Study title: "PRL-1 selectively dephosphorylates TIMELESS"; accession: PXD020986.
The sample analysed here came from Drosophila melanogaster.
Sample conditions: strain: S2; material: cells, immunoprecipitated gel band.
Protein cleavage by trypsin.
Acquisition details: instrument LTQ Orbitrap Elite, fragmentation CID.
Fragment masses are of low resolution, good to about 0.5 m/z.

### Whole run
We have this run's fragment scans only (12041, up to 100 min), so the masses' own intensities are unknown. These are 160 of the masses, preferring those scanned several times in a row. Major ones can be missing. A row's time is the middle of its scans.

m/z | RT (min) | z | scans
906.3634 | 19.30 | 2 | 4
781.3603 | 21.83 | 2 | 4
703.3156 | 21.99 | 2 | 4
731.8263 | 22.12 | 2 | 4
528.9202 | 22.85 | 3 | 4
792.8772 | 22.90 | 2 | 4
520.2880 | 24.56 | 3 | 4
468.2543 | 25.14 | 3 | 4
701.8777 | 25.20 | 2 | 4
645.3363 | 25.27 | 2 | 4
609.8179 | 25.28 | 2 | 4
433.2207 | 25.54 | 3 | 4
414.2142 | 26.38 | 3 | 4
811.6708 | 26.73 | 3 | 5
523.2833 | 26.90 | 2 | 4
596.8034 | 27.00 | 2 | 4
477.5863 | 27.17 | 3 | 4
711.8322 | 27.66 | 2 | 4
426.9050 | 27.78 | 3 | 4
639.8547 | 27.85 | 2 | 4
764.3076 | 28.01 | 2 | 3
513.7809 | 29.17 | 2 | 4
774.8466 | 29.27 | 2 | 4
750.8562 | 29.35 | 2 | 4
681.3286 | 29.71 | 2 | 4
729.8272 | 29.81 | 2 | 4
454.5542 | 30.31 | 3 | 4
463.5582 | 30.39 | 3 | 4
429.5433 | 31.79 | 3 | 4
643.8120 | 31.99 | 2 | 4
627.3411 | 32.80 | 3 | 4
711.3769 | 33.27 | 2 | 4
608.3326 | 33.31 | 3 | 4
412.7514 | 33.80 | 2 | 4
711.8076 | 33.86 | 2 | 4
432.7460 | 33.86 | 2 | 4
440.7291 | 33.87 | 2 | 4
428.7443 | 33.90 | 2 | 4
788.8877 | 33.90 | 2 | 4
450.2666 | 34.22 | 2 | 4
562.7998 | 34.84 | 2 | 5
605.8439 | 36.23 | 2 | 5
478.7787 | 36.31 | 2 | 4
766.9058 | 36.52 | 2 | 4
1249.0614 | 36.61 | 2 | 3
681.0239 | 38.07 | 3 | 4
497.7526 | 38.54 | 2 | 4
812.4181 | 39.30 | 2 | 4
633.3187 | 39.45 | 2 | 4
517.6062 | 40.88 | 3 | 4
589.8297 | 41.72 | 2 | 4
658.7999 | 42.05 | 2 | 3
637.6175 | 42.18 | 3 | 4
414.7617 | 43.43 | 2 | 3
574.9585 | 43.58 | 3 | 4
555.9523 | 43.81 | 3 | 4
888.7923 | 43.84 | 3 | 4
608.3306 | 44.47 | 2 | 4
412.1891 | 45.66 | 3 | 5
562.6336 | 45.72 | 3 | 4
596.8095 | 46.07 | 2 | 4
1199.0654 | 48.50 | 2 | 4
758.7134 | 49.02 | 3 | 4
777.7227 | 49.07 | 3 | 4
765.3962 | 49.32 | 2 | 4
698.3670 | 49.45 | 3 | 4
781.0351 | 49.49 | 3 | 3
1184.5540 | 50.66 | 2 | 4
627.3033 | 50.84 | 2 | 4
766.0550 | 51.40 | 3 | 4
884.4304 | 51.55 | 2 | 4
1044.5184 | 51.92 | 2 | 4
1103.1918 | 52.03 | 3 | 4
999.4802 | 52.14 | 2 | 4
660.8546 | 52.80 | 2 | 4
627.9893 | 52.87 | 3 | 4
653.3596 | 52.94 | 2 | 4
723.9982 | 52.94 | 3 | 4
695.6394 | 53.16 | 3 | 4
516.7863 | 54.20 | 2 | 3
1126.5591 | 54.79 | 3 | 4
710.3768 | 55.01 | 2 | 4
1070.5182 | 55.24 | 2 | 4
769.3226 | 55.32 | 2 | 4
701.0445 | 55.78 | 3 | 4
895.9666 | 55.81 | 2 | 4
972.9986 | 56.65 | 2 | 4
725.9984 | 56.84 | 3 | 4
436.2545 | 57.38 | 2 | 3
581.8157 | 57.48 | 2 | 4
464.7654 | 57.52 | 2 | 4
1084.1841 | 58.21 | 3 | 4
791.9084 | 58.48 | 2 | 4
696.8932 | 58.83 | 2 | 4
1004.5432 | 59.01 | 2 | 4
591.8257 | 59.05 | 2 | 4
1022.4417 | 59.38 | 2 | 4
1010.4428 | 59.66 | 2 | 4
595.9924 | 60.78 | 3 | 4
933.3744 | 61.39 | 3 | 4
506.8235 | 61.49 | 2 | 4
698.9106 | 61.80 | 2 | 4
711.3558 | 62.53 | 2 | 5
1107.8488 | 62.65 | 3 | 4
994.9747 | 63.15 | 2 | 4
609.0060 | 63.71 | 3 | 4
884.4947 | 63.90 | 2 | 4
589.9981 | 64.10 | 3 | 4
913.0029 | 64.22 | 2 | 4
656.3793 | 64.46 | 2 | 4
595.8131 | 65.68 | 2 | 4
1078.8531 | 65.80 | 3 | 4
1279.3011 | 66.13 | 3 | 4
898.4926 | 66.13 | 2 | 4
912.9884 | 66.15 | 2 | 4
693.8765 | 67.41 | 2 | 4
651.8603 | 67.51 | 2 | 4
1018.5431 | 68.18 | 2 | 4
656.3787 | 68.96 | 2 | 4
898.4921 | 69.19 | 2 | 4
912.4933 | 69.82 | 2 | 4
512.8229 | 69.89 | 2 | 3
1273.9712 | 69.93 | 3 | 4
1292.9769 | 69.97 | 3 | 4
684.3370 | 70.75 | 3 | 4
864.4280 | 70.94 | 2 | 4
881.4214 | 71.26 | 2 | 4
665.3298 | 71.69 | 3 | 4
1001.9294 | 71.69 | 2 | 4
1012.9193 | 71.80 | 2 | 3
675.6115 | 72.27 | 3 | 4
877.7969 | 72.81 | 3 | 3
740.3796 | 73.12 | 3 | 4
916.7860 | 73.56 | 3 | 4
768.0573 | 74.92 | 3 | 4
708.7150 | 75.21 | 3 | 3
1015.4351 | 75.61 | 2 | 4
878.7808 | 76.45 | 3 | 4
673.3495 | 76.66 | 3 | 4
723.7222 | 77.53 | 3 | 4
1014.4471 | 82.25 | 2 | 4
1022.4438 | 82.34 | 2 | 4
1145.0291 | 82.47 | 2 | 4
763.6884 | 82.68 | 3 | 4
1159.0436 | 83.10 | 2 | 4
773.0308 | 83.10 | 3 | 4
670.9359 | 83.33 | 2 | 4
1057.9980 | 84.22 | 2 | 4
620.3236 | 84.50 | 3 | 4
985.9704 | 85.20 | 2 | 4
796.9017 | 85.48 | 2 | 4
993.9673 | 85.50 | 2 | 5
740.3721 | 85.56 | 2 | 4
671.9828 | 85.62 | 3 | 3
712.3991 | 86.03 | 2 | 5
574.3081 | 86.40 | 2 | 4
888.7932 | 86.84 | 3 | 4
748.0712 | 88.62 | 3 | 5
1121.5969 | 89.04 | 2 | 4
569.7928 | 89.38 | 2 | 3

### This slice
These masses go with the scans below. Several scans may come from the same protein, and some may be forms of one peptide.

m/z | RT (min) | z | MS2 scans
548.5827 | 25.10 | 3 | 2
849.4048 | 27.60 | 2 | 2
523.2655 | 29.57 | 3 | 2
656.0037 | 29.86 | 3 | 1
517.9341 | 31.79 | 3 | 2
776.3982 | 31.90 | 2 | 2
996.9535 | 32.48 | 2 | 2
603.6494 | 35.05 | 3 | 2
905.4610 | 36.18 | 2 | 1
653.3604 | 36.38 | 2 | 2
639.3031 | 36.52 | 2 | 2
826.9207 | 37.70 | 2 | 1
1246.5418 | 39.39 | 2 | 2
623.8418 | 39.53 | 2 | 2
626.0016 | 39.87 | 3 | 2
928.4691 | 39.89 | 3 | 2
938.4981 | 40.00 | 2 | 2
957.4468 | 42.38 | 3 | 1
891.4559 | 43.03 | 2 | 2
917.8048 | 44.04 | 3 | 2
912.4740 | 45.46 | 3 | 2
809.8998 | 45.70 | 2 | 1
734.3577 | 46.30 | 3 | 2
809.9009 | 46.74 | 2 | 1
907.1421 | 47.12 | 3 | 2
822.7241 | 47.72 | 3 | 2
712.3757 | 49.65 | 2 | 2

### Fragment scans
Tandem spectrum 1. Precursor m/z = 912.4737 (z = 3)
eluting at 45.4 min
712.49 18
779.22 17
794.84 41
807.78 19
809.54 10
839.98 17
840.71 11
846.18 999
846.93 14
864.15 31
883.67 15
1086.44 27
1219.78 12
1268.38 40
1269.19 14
Sequence: SLPGPIGSQGDIGPP(+15.99)GEQGPPGLPGKPGR - very low, 10% / SLPGPIGSQGDIGPPGEQGPP(+15.99)GLPGKPGR - very low, 10% / SLPGPIGSQGDIGPPGEQGPPGLP(+15.99)GKPGR - very low, 10% / SLPGPIGSQGDIGPPGEQGPPGLPGKP(+15.99)GR - very low, 10% / something else - low, 60%
Too few site-determining ions to place the modification firmly.
Peak identities (best match):
- 794.84: y25+++
- 846.18: y27+++
- 864.15: y18++
- 1086.44: y23++
- 1268.38: y27++

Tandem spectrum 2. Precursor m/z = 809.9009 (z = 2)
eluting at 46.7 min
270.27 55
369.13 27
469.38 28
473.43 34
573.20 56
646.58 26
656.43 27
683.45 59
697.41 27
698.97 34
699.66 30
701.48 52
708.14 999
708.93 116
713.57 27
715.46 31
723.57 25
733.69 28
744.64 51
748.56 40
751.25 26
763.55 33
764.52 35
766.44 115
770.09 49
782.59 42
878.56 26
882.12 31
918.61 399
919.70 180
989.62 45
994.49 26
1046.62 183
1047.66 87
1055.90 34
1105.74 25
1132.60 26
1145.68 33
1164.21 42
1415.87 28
Sequence: GFPGDVGAPGQYGLAGR - fairly high, 90%
Peak identities:
- 473.43: y5
- 683.45: b8-H2O
- 698.97: y15-H2O++
- 701.48: b8
- 708.14: y15++
- 764.52: y7
- 918.61: y9
- 919.70: y9 isotope
- 989.62: y10
- 1046.62: y11
- 1047.66: y11 isotope
- 1145.68: y12

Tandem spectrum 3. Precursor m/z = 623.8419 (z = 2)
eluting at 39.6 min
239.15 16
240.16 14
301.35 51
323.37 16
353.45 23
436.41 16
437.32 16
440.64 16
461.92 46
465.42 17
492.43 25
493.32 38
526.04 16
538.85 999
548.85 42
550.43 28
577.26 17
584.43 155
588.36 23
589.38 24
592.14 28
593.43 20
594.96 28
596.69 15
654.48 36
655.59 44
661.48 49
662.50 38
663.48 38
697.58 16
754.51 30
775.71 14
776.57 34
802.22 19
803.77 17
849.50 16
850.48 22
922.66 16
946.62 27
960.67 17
Sequence: GLPGPAGIPGEPGK - high, 99%
Peak identities:
- 301.35: y3
- 461.92: y10++
- 493.32: b6
- 538.85: y12++
- 550.43: b7
- 584.43: y6
- 663.48: b8
- 754.51: y8
- 946.62: b11

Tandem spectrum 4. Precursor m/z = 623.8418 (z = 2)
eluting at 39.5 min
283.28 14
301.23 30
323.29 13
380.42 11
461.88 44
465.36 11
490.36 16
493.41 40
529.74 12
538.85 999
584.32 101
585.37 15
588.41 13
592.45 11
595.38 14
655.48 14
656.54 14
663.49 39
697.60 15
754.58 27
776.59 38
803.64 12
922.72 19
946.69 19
Same precursor as scan 3 and at about the same time. The peaks in common include that scan's b6, b8, y3, y6, y8, y10++ and y12++.
Sequence: GLPGPAGIPGEPGK - high, 99%
Peak identities:
- 301.23: y3
- 461.88: y10++
- 493.41: b6
- 538.85: y12++
- 584.32: y6
- 585.37: y6 isotope
- 663.49: b8
- 754.58: y8

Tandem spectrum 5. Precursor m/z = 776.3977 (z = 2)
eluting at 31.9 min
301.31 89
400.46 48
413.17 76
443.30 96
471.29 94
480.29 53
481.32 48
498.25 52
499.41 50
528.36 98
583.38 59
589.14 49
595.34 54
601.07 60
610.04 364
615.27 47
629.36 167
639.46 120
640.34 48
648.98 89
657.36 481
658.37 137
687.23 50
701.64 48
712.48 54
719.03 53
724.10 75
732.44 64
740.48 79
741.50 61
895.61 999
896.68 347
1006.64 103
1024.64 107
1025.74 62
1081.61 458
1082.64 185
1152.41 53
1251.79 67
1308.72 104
Sequence: YGLHGEPGQNVVGPK - high, 99%
Peak identities:
- 301.31: y3
- 400.46: y4
- 443.30: a4
- 471.29: b4
- 499.41: y5
- 528.36: b5
- 601.07: y12-H2O++
- 610.04: y12++
- 629.36: a6
- 639.46: b6-H2O
- 657.36: b6
- 658.37: b6 isotope
- 895.61: y9
- 896.68: y9 isotope
- 1006.64: y10-H2O
- 1024.64: y10
- 1025.74: y10 isotope
- 1081.61: y11
- 1082.64: y11 isotope
- 1251.79: b12
- 1308.72: b13

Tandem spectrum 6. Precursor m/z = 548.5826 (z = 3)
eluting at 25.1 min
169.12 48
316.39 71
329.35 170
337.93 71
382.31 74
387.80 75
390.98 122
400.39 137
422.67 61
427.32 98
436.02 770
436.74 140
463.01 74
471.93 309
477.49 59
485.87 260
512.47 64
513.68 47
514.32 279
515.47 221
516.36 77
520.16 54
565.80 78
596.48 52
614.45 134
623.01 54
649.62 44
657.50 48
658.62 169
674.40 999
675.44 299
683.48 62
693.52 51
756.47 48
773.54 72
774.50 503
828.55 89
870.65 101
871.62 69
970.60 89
Sequence: GLRGDDC(+57.02)PVC(+57.02)NAGPR - high, 99%
Peak identities:
- 329.35: y3
- 337.93: y6++
- 382.31: y4-H2O
- 400.39: y4
- 427.32: b8-H2O++ or y8-NH3++
- 436.02: y8++
- 485.87: b9++
- 514.32: y5
- 565.80: b10++
- 596.48: b6-H2O
- 614.45: b6
- 623.01: b11++
- 649.62: b12-H2O++
- 657.50: y6-NH3
- 658.62: b12++
- 674.40: y6
- 675.44: y6 isotope
- 773.54: y7
- 774.50: b7
- 870.65: y8
- 970.60: b9

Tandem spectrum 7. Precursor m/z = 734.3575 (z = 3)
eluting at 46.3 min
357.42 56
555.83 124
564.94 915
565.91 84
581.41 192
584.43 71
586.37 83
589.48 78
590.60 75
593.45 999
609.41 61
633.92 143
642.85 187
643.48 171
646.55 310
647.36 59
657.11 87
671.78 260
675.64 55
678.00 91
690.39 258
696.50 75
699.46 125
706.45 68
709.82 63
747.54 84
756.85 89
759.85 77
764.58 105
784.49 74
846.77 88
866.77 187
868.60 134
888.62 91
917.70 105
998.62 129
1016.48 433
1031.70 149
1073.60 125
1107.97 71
Sequence: GLP(+15.99)GEGYNIVGPP(+15.99)GSQGPP(+15.99)GFR - very low, 35% / something else - medium, 65%
Peak identities:
- 564.94: y11++
- 584.43: y12-H2O++
- 589.48: y5
- 593.45: y12++
- 646.55: y6
- 647.36: y6 isotope
- 690.39: b7
- 699.46: y14++
- 747.54: y15-H2O++
- 756.85: y15++
- 846.77: b18-H2O++
- 866.77: y17++
- 917.70: b9
- 998.62: b10-H2O
- 1016.48: b10 or y20++
- 1031.70: y10
- 1073.60: b11

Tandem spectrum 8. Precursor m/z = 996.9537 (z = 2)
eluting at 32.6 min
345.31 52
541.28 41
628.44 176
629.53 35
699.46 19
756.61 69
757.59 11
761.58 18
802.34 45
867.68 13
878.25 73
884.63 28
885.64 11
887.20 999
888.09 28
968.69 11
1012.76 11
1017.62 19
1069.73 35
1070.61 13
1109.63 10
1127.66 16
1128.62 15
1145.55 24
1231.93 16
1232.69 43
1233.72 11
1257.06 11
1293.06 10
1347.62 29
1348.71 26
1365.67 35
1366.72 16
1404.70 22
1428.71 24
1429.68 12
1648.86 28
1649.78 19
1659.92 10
Sequence: GYP(+15.99)GPTGDYGQQGAP(+15.99)GLP(+15.99)GR - medium, 75% / something else - very low, 25%
Peak identities:
- 345.31: y3
- 628.44: y6
- 629.53: y6 isotope
- 699.46: y7
- 756.61: y8
- 757.59: y8 isotope
- 878.25: y18-H2O++
- 884.63: y9
- 885.64: y9 isotope
- 887.20: y18++
- 1069.73: y11
- 1070.61: y11 isotope
- 1109.63: b11
- 1232.69: y12
- 1233.72: y12 isotope
- 1347.62: b14-H2O
- 1365.67: b14
- 1366.72: b14 isotope
- 1404.70: y14
- 1648.86: b17
- 1649.78: b17 isotope

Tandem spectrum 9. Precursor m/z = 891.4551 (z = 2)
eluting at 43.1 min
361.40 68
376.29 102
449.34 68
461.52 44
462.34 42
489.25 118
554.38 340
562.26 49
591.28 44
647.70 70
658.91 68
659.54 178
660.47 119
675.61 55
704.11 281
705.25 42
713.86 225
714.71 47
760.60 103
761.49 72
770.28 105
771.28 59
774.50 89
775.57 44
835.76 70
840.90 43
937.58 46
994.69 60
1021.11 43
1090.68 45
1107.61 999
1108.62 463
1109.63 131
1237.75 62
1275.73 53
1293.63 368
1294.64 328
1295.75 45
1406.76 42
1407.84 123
Sequence: VYLIGEP(+15.99)GYDGIKGER - fairly high, 90%
Peak identities:
- 361.40: y3
- 376.29: b3
- 461.52: a4
- 489.25: y4 or b4
- 554.38: y10++
- 659.54: y6
- 675.61: b6
- 704.11: y13++
- 760.60: y14++ or a7
- 770.28: b7-H2O
- 771.28: b7-H2O isotope
- 774.50: y7
- 775.57: y7 isotope
- 937.58: y8
- 994.69: y9
- 1090.68: y10-NH3
- 1107.61: y10
- 1108.62: y10 isotope
- 1293.63: y12
- 1294.64: y12 isotope
- 1406.76: y13

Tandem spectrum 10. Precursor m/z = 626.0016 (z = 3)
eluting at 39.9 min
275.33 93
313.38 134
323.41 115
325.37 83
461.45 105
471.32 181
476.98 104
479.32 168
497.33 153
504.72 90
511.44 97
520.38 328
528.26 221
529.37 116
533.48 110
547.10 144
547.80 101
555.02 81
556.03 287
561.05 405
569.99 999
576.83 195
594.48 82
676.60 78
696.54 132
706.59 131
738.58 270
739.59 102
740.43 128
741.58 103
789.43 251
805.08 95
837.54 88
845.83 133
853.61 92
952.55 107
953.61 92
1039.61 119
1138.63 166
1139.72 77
Sequence: GEIGDRGPAGEVIPGPVGAK - fairly high, 90%
Peak identities:
- 275.33: y3
- 313.38: y7++
- 471.32: y5
- 511.44: b11-H2O++ or y6-NH3
- 520.38: b11++
- 528.26: y6
- 547.80: y12++
- 561.05: b12-H2O++
- 569.99: b12++
- 738.58: y8
- 739.59: y8 isotope
- 837.54: y9
- 845.83: y18++
- 853.61: b9
- 1039.61: b11
- 1138.63: b12
- 1139.72: b12 isotope

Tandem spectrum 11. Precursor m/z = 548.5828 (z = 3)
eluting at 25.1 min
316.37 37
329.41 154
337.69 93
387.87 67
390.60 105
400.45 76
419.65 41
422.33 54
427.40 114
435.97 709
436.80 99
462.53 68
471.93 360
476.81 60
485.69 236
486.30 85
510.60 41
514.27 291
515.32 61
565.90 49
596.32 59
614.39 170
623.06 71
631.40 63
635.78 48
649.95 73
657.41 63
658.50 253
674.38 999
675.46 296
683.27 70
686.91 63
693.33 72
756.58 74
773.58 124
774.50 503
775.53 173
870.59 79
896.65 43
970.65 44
Same precursor as scan 6 and at about the same time. Shared peaks include scan 6's y3, y4, y5, y6, y6++, y7, y8 and y8++.
Sequence: GLRGDDC(+57.02)PVC(+57.02)NAGPR - high, 99%
Peak identities:
- 329.41: y3
- 337.69: y6++
- 400.45: y4
- 427.40: b8-H2O++ or y8-NH3++
- 435.97: y8++
- 485.69: b9++
- 514.27: y5
- 515.32: y5 isotope
- 565.90: b10++
- 614.39: b6
- 623.06: b11++
- 657.41: y6-NH3
- 658.50: b12++
- 674.38: y6
- 675.46: y6 isotope
- 686.91: b13++
- 773.58: y7
- 774.50: b7
- 775.53: b7 isotope
- 870.59: y8
- 970.65: b9

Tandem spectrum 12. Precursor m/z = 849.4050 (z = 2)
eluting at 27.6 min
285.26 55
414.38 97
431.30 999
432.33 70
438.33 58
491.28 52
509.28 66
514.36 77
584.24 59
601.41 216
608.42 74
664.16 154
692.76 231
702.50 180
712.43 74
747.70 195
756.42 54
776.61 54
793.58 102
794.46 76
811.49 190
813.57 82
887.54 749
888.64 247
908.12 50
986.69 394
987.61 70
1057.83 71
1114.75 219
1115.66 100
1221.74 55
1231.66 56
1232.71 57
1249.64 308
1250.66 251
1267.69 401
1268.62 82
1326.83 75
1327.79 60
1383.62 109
Sequence: GEQGPDGAVGQTGLP(+15.99)GNK - medium, 70% / something else - very low, 30%
Peak identities:
- 414.38: y4-NH3
- 431.30: y4
- 432.33: y4 isotope
- 584.24: b6
- 601.41: y6
- 664.16: y14++
- 692.76: y15++
- 702.50: y7
- 712.43: b8
- 747.70: y16-H2O++
- 756.42: y16++
- 793.58: b9-H2O
- 811.49: b9
- 813.57: y8-NH3
- 887.54: y9
- 888.64: y9 isotope
- 986.69: y10
- 987.61: y10 isotope
- 1057.83: y11
- 1114.75: y12
- 1115.66: y12 isotope
- 1249.64: b14-H2O
- 1267.69: b14
- 1268.62: b14 isotope
- 1326.83: y14
- 1327.79: y14 isotope
- 1383.62: y15

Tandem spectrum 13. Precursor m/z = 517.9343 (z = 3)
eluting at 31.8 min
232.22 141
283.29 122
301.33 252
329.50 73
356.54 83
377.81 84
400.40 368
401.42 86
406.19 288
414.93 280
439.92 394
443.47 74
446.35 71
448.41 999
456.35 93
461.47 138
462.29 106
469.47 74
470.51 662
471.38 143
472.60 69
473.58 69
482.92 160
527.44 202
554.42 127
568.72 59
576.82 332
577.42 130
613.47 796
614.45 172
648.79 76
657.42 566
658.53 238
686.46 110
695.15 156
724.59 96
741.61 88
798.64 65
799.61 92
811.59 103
Same neutral mass as scan 5, in a different charge state and at about the same time. Recurring here: scan 5's b6, y3 and y4.
Sequence: YGLHGEPGQNVVGPK - high, 99%
Peak identities:
- 283.29: y3-H2O
- 301.33: y3
- 329.50: b6++
- 377.81: b7++
- 400.40: y4
- 401.42: y4 isotope
- 406.19: b8++
- 448.41: y9++
- 461.47: b9-H2O++
- 470.51: b9++
- 527.44: b10++
- 576.82: b11++
- 613.47: y6
- 614.45: y6 isotope
- 657.42: b6
- 658.53: b6 isotope
- 695.15: y14++
- 741.61: y7
- 798.64: y8
- 811.59: b8

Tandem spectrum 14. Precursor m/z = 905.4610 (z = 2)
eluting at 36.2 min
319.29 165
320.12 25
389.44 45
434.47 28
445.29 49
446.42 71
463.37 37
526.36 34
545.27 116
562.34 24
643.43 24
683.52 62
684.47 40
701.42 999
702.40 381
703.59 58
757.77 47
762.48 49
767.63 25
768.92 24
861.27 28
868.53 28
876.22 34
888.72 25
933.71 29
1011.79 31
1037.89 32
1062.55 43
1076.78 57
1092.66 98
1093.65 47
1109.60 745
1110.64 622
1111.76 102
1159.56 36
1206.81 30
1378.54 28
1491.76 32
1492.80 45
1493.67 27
Sequence: RGPIGLAGQSGDPGLN(+0.98)GSR - low, 60% / something else - low, 40%
Peak identities:
- 319.29: y3
- 434.47: y4
- 463.37: b5-H2O
- 683.52: y7-H2O
- 701.42: y7
- 702.40: y7 isotope
- 1092.66: b12-NH3
- 1093.65: b12-NH3 isotope
- 1109.60: b12
- 1110.64: b12 isotope
- 1206.81: b13
- 1491.76: b16

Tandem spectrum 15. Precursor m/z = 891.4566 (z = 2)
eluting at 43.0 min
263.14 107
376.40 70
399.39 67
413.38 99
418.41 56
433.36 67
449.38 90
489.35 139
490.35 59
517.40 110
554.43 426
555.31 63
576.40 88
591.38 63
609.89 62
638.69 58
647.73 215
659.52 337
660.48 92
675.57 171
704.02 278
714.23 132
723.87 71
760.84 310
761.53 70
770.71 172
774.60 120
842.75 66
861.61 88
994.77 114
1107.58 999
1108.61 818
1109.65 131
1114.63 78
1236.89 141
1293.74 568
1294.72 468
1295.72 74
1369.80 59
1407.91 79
Same precursor as scan 9 and at about the same time. Shared peaks include scan 9's b6, y6, y7, y9, y10, y10++, y12 and y13++.
Sequence: VYLIGEP(+15.99)GYDGIKGER - fairly high, 90%
Peak identities:
- 263.14: b2
- 376.40: b3
- 489.35: y4 or b4
- 554.43: y10++
- 609.89: y11-H2O++
- 647.73: y12++ or a6
- 659.52: y6
- 660.48: y6 isotope
- 675.57: b6
- 704.02: y13++
- 760.84: y14++
- 770.71: b7-H2O
- 774.60: y7
- 994.77: y9
- 1107.58: y10
- 1108.61: y10 isotope
- 1236.89: y11
- 1293.74: y12
- 1294.72: y12 isotope

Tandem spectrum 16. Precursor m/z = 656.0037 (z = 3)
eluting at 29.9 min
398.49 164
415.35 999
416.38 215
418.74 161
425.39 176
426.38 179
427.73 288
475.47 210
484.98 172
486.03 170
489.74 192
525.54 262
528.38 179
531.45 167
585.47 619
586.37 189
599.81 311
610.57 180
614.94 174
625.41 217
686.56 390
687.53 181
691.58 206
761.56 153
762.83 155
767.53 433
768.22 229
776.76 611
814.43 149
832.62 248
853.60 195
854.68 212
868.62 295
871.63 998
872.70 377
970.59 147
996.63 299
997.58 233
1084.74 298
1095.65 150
Sequence: GVKGEQGPDGAVGQTGLPGNK - high, 99%
Peak identities:
- 415.35: y4
- 416.38: y4 isotope
- 528.38: y5
- 585.47: y6
- 586.37: y6 isotope
- 686.56: y7
- 687.53: y7 isotope
- 691.58: b15++
- 767.53: b17-H2O++
- 776.76: b17++
- 853.60: b19++ or y9-H2O
- 868.62: b9
- 871.63: y9
- 872.70: y9 isotope
- 970.59: y10
- 996.63: b11
- 997.58: b11 isotope
- 1095.65: b12

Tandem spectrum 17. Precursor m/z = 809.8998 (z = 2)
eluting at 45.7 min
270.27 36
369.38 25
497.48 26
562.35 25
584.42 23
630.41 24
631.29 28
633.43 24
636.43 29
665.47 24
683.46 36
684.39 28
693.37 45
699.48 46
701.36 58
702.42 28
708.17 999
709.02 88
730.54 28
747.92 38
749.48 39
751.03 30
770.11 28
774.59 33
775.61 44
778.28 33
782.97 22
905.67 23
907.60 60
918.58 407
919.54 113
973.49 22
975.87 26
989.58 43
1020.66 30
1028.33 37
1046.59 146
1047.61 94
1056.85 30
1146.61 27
The same precursor as scan 2. The peaks in common include scan 2's b8, y9, y10, y11 and y15++.
Sequence: GFPGDVGAPGQYGLAGR - fairly high, 90%
Peak identities:
- 630.41: b7
- 636.43: y6
- 683.46: b8-H2O
- 701.36: b8
- 702.42: b8 isotope
- 708.17: y15++
- 918.58: y9
- 919.54: y9 isotope
- 989.58: y10
- 1046.59: y11
- 1047.61: y11 isotope
- 1146.61: b12

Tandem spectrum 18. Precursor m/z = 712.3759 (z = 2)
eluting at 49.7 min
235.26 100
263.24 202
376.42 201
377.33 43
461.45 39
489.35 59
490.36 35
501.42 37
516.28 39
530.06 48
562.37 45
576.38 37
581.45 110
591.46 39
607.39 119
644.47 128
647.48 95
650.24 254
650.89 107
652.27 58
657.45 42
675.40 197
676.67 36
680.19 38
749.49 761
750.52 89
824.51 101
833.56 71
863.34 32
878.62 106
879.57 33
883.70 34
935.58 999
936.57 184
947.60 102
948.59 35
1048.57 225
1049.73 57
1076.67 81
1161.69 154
Compared with scan 9, this peptide measures about 358.16 Da lighter. Shared peaks include scan 9's b3 and b6. Shifted by that mass: that scan's y10 to 749.49 (y7 here), y12 to 935.58 (y9 here), y13 to 1048.57 (y10 here).
Sequence: VYLIGEPGYDGIK - high, 99%
Peak identities:
- 235.26: a2
- 263.24: b2
- 376.42: b3
- 377.33: b3 isotope
- 461.45: a4
- 489.35: b4
- 581.45: y11++
- 647.48: a6
- 652.27: y6
- 657.45: b6-H2O
- 675.40: b6
- 749.49: y7
- 750.52: y7 isotope
- 878.62: y8
- 879.57: y8 isotope
- 935.58: y9
- 936.57: y9 isotope
- 1048.57: y10
- 1049.73: y10 isotope
- 1161.69: y11

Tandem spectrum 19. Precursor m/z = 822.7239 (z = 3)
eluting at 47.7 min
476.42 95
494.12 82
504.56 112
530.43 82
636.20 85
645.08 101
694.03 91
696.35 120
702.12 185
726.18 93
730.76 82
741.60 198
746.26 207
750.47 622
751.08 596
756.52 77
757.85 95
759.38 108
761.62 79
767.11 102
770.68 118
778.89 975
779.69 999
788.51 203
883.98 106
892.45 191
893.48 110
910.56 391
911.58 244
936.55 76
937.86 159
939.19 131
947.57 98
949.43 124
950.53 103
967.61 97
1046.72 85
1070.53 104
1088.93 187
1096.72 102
Sequence: GEAGDYGFIGPP(+15.99)GPQGPPGEAGLPGR - very low, 15% / GEAGDYGFIGPPGPQGPP(+15.99)GEAGLPGR - very low, 10% / GEAGDYGFIGPPGPQGPPGEAGLP(+15.99)GR - very low, 5% / something else - medium, 70%
Too few site-determining ions to place the modification firmly.
Peak identities (best match):
- 504.56: y11++
- 702.12: y15++
- 750.47: y16++
- 756.52: y8
- 778.89: y17++
- 892.45: b9-H2O
- 893.48: b9-H2O isotope
- 910.56: b9
- 911.58: b9 isotope
- 937.86: y20++
- 967.61: b10

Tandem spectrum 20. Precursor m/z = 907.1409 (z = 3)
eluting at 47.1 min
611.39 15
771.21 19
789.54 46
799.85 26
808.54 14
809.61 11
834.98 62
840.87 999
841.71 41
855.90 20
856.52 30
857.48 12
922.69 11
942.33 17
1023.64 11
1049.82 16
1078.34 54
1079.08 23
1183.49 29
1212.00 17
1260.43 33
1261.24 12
Sequence: SLPGPIGSQGDIGPPGEQGPPGLPGKPGR - fairly high, 90%
Peak identities:
- 799.85: y17++
- 840.87: y27+++
- 855.90: y18++
- 1078.34: y23++
- 1183.49: y25++
- 1260.43: y27++

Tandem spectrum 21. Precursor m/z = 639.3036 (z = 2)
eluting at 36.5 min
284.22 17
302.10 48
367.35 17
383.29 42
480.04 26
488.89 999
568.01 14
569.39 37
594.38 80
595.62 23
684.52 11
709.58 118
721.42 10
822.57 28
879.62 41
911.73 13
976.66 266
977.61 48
Sequence: DGEPGLDGGIGYK - high, 99%
Peak identities:
- 284.22: b3-H2O
- 302.10: b3
- 367.35: y3
- 480.04: y10-H2O++
- 488.89: y10++
- 569.39: b6
- 594.38: y6
- 684.52: b7
- 709.58: y7
- 822.57: y8
- 879.62: y9
- 976.66: y10
- 977.61: y10 isotope

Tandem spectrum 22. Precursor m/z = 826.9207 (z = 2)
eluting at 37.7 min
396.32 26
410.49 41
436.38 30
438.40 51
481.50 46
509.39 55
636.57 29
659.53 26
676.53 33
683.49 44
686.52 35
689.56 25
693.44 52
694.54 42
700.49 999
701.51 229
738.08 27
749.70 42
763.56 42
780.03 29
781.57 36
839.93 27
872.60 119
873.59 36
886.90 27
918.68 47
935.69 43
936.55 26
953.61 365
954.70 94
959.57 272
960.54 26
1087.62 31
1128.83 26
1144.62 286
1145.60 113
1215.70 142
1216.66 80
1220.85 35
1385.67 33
Sequence: GPIGLAGQSGDPGLNGSR - high, 99%
Peak identities:
- 410.49: a5
- 438.40: b5
- 481.50: a6
- 509.39: b6
- 676.53: b8-H2O
- 683.49: y7-NH3
- 693.44: y15++
- 694.54: b8
- 700.49: y7
- 701.51: y7 isotope
- 763.56: b9-H2O
- 781.57: b9
- 872.60: y9
- 873.59: y9 isotope
- 935.69: b11-H2O
- 953.61: b11
- 954.70: b11 isotope
- 959.57: y10
- 960.54: y10 isotope
- 1087.62: y11
- 1144.62: y12
- 1145.60: y12 isotope
- 1215.70: y13
- 1216.66: y13 isotope
- 1220.85: b14
- 1385.67: y15

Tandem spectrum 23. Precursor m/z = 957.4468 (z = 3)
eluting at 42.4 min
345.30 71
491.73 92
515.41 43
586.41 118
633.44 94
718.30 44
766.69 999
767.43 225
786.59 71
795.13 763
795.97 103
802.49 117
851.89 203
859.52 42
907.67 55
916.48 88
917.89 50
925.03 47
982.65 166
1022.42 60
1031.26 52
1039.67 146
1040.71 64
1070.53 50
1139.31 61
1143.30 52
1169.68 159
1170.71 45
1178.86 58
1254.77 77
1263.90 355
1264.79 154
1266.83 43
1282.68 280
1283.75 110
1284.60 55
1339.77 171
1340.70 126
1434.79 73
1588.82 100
Sequence: SERGEAGDYGFIGPP(+15.99)GPQGPP(+15.99)GEAGLP(+15.99)GR - low, 55% / SERGEAGDYGFIGPPGP(+15.99)QGPP(+15.99)GEAGLP(+15.99)GR - very low, 10% / something else - very low, 35%
Too few site-determining ions to place the modification firmly.
Peak identities (best match):
- 515.41: y5
- 586.41: y6
- 718.30: y15++
- 766.69: y16++
- 795.13: y17++
- 802.49: b8
- 851.89: y18++
- 907.67: b18-H2O++
- 916.48: b18++
- 925.03: y19++
- 982.65: y10
- 1022.42: b10
- 1039.67: y11
- 1040.71: y11 isotope
- 1143.30: b23++
- 1169.68: b11
- 1170.71: b11 isotope
- 1178.86: b24++
- 1263.90: b26++
- 1264.79: y13
- 1282.68: b12
- 1283.75: b12 isotope
- 1339.77: b13
- 1340.70: b13 isotope
- 1434.79: y15
- 1588.82: y17 or b16-H2O

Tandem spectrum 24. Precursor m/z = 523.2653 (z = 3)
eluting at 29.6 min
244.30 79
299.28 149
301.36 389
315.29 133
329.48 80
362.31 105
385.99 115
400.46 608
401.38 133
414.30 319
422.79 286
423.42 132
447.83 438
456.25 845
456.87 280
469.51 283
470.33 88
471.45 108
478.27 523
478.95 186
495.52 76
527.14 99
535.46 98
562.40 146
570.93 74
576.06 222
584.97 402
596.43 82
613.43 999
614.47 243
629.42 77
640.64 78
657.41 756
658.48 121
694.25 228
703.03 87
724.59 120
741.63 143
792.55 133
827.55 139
Compared with scan 13, this peptide measures about 15.99 Da heavier. Shared peaks include scan 13's b6, b6++, y3, y4, y6 and y7. Shifted by that mass, divided by the ion's charge: that scan's b7++ to 385.99, b8 to 827.55, b8++ to 414.30, b9++ to 478.27, b10++ to 535.46.
Sequence: YGLHGEP(+15.99)GQNVVGPK - fairly high, 90%
Peak identities:
- 244.30: y2
- 301.36: y3
- 329.48: b6++
- 385.99: b7++
- 400.46: y4
- 401.38: y4 isotope
- 414.30: b8++
- 456.25: y9++
- 471.45: b4
- 478.27: b9++
- 535.46: b10++
- 576.06: b11-H2O++
- 584.97: b11++
- 613.43: y6
- 614.47: y6 isotope
- 629.42: a6
- 657.41: b6
- 658.48: b6 isotope
- 724.59: y7-NH3
- 741.63: y7
- 827.55: b8

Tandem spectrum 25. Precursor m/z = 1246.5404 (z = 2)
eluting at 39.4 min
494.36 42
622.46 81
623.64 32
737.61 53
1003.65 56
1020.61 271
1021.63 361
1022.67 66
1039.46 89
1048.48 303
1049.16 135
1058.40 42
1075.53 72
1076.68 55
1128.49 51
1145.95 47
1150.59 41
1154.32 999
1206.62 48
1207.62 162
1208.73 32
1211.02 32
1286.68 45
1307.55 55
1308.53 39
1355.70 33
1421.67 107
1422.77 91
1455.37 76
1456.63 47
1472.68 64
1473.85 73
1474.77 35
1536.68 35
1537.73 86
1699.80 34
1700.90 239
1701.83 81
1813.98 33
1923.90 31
Sequence: GEPNPGQIYDNTGEPGEDGYTGPK - fairly high, 90%
Peak identities:
- 622.46: y6
- 623.64: y6 isotope
- 737.61: y7
- 1003.65: y10-NH3
- 1020.61: y10
- 1206.62: y12
- 1286.68: b12
- 1307.55: y13
- 1308.53: y13 isotope
- 1421.67: y14
- 1422.77: y14 isotope
- 1472.68: b14
- 1473.85: b14 isotope
- 1536.68: y15
- 1699.80: y16
- 1923.90: y18-NH3

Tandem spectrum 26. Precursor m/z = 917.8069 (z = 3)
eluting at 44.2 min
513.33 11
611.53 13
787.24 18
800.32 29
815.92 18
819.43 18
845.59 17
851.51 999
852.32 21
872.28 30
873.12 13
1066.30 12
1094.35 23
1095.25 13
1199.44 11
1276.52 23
Sequence: unidentified

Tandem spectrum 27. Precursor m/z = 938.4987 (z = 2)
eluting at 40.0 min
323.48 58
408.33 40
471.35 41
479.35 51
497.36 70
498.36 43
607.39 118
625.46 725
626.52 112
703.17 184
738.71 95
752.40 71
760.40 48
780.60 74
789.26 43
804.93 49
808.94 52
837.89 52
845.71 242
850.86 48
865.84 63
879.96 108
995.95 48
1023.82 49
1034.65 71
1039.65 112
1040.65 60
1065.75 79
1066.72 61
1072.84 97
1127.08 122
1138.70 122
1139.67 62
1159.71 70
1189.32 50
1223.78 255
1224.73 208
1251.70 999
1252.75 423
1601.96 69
Same neutral mass as scan 10, in a different charge state and at about the same time. The peaks in common include scan 10's b11, b12, y5, y8 and y18++.
Sequence: GEIGDRGPAGEVIPGPVGAK - high, 99%
Peak identities:
- 471.35: y5
- 607.39: y7-H2O
- 625.46: y7
- 626.52: y7 isotope
- 703.17: y15++
- 738.71: y8
- 789.26: y17++
- 845.71: y18++
- 1023.82: y11
- 1039.65: b11
- 1040.65: b11 isotope
- 1138.70: b12
- 1139.67: b12 isotope
- 1223.78: a13
- 1251.70: b13
- 1252.75: b13 isotope
- 1601.96: b17

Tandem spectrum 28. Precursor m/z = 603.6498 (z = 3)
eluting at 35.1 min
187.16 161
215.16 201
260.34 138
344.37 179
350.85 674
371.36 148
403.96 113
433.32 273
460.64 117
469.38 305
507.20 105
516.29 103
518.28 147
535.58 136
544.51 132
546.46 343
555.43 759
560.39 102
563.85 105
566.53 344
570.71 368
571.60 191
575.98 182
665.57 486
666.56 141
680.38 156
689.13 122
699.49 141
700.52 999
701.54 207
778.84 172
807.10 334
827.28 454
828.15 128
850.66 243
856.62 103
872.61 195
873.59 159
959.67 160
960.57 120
Against scan 22, the neutral mass is about 156.10 Da heavier. The peaks in common include that scan's y7, y9 and y10. Moved by the same mass: that scan's b6 to 665.57 (b7 here), b8 to 850.66 (b9 here).
Sequence: RGPIGLAGQSGDPGLNGSR - fairly high, 90%
Peak identities:
- 350.85: y7++
- 433.32: y4
- 460.64: b10-H2O++
- 469.38: b10++
- 535.58: y11-H2O++
- 544.51: y11++
- 546.46: y5
- 555.43: b12++
- 566.53: a6
- 665.57: b7
- 666.56: b7 isotope
- 689.13: b15++
- 700.52: y7
- 701.54: y7 isotope
- 827.28: y18++
- 850.66: b9
- 872.61: y9
- 959.67: y10
- 960.57: y10 isotope

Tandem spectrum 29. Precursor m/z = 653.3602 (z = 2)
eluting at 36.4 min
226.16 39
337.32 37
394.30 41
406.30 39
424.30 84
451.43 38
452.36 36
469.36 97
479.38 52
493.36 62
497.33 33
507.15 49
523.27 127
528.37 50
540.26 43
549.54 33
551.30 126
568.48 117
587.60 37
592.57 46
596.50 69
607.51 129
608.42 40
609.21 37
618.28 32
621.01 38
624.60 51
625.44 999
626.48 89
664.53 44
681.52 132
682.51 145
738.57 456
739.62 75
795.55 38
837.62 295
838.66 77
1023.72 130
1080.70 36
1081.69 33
Relative to scan 27, the neutral mass is about 570.28 Da lighter. Recurring here: that scan's y7 and y8. Shifted by that mass: that scan's b11 to 469.36 (b5 here), b12 to 568.48 (b6 here), b13 to 681.52 (b7 here).
Sequence: GPAGE(+57.02)VIPGPVGAK - medium, 70% / (+57.02)-GPAGEVIPGPVGAK - very low, 20%
Too few site-determining ions to place the modification firmly.
Peak identities (best match):
- 226.16: b3
- 451.43: b5-H2O
- 469.36: b5
- 528.37: y6
- 568.48: b6
- 607.51: y7-H2O
- 625.44: y7
- 626.48: y7 isotope
- 681.52: b7
- 738.57: y8
- 739.62: y8 isotope
- 837.62: y9
- 838.66: y9 isotope
- 1023.72: y10
- 1080.70: y11

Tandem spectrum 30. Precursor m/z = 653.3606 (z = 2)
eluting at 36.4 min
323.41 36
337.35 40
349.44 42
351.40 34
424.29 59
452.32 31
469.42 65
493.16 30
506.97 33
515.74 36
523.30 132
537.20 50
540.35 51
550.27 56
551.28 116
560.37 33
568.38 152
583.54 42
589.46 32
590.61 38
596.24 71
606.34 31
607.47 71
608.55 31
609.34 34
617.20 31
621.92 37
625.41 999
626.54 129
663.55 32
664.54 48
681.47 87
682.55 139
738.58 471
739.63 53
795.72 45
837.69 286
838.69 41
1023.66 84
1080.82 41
Sequence: GPAGE(+57.02)VIPGPVGAK - very low, 25% / (+57.02)-GPAGEVIPGPVGAK - very low, 15% / something else - low, 60%
Too few site-determining ions to place the modification firmly.
Peak identities (best match):
- 452.32: b5-NH3
- 469.42: b5
- 540.35: a6
- 550.27: b6-H2O
- 568.38: b6
- 607.47: y7-H2O
- 608.55: y7-H2O isotope
- 625.41: y7
- 626.54: y7 isotope
- 663.55: b7-H2O
- 681.47: b7
- 738.58: y8
- 739.63: y8 isotope
- 837.69: y9
- 838.69: y9 isotope
- 1023.66: y10
- 1080.82: y11

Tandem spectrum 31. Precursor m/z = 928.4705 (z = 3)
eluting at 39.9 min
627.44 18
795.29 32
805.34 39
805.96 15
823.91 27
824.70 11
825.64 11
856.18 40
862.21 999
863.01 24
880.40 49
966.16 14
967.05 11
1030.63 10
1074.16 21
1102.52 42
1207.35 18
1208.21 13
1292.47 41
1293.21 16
Sequence: no reliable match

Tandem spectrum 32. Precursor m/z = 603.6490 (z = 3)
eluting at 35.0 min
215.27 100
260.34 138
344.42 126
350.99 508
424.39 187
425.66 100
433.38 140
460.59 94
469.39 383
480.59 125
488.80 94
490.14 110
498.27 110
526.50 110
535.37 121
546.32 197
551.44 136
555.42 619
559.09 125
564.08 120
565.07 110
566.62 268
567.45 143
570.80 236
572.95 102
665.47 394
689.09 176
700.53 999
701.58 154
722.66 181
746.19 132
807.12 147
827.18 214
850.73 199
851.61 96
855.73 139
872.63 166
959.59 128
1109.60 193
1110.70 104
The same precursor as scan 28 and at about the same time. Recurring here: scan 28's b15++, y4, y5, y7, y7++, y9, y10 and y18++.
Sequence: RGPIGLAGQSGDPGLNGSR - high, 99%
Peak identities:
- 350.99: y7++
- 424.39: b4
- 433.38: y4
- 460.59: b10-H2O++
- 469.39: b10++
- 480.59: y10++
- 498.27: b11++
- 546.32: y5
- 555.42: b12++
- 564.08: y12-H2O++
- 572.95: y12++
- 689.09: b15++
- 700.53: y7
- 701.58: y7 isotope
- 722.66: b8
- 746.19: b16++
- 827.18: y18++
- 850.73: b9
- 851.61: b9 isotope
- 872.63: y9
- 959.59: y10
- 1109.60: b12
- 1110.70: b12 isotope

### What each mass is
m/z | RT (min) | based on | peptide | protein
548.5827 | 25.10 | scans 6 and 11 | GLRGDDC(+57.02)PVC(+57.02)NAGPR | vkg
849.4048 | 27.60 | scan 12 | GEQGPDGAVGQTGLP(+15.99)GNK (uncertain) | vkg, if the peptide is right
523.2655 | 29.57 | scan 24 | YGLHGEP(+15.99)GQNVVGPK | vkg
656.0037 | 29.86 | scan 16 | GVKGEQGPDGAVGQTGLPGNK | vkg
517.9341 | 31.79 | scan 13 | YGLHGEPGQNVVGPK | vkg
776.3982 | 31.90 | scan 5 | YGLHGEPGQNVVGPK | vkg
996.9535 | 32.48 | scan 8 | GYP(+15.99)GPTGDYGQQGAP(+15.99)GLP(+15.99)GR (uncertain) | vkg, if the peptide is right
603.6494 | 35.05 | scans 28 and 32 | RGPIGLAGQSGDPGLNGSR | vkg
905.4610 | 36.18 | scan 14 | RGPIGLAGQSGDPGLN(+0.98)GSR (uncertain) | vkg, if the peptide is right
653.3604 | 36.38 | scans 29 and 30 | GPAGE(+57.02)VIPGPVGAK (site uncertain) | vkg
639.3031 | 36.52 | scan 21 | DGEPGLDGGIGYK | vkg
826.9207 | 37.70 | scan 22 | GPIGLAGQSGDPGLNGSR | vkg
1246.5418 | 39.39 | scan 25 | GEPNPGQIYDNTGEPGEDGYTGPK | vkg
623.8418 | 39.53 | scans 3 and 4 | GLPGPAGIPGEPGK | vkg
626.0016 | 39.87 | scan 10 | GEIGDRGPAGEVIPGPVGAK | vkg
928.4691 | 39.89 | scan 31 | unknown | -
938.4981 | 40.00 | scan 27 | GEIGDRGPAGEVIPGPVGAK | vkg
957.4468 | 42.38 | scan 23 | SERGEAGDYGFIGPP(+15.99)GPQGPP(+15.99)GEAGLP(+15.99)GR (uncertain) | vkg, if the peptide is right
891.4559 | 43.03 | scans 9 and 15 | VYLIGEP(+15.99)GYDGIKGER | vkg
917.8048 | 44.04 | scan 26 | unknown | -
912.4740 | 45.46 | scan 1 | SLPGPIGSQGDIGPP(+15.99)GEQGPPGLPGKPGR (only a guess) | vkg, if the peptide is right
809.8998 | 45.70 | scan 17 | GFPGDVGAPGQYGLAGR | vkg
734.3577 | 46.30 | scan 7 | GLP(+15.99)GEGYNIVGPP(+15.99)GSQGPP(+15.99)GFR (only a guess) | vkg, if the peptide is right
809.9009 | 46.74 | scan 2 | GFPGDVGAPGQYGLAGR | vkg
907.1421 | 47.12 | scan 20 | SLPGPIGSQGDIGPPGEQGPPGLPGKPGR | vkg
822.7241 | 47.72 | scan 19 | GEAGDYGFIGPP(+15.99)GPQGPPGEAGLPGR (only a guess) | vkg, if the peptide is right
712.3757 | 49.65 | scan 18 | VYLIGEPGYDGIK | vkg

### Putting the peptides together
- Scans 2, 3, 4, 5, 6, 9, 10, 11, 13, 15, 16, 17, 18, 20, 21, 22, 24, 25, 27, 28, 29 and 32: 14 peptides of Viking, isoform A (vkg, Q9VMV5). These scans cover residues 358-405, 440-454, 522-536, 579-592, 682-697, 710-733, 749-768, 789-801, 826-842 and 847-867 of its 1940 residues. Scans 1, 7, 8, 12, 14, 19, 23 and 30 may belong here too.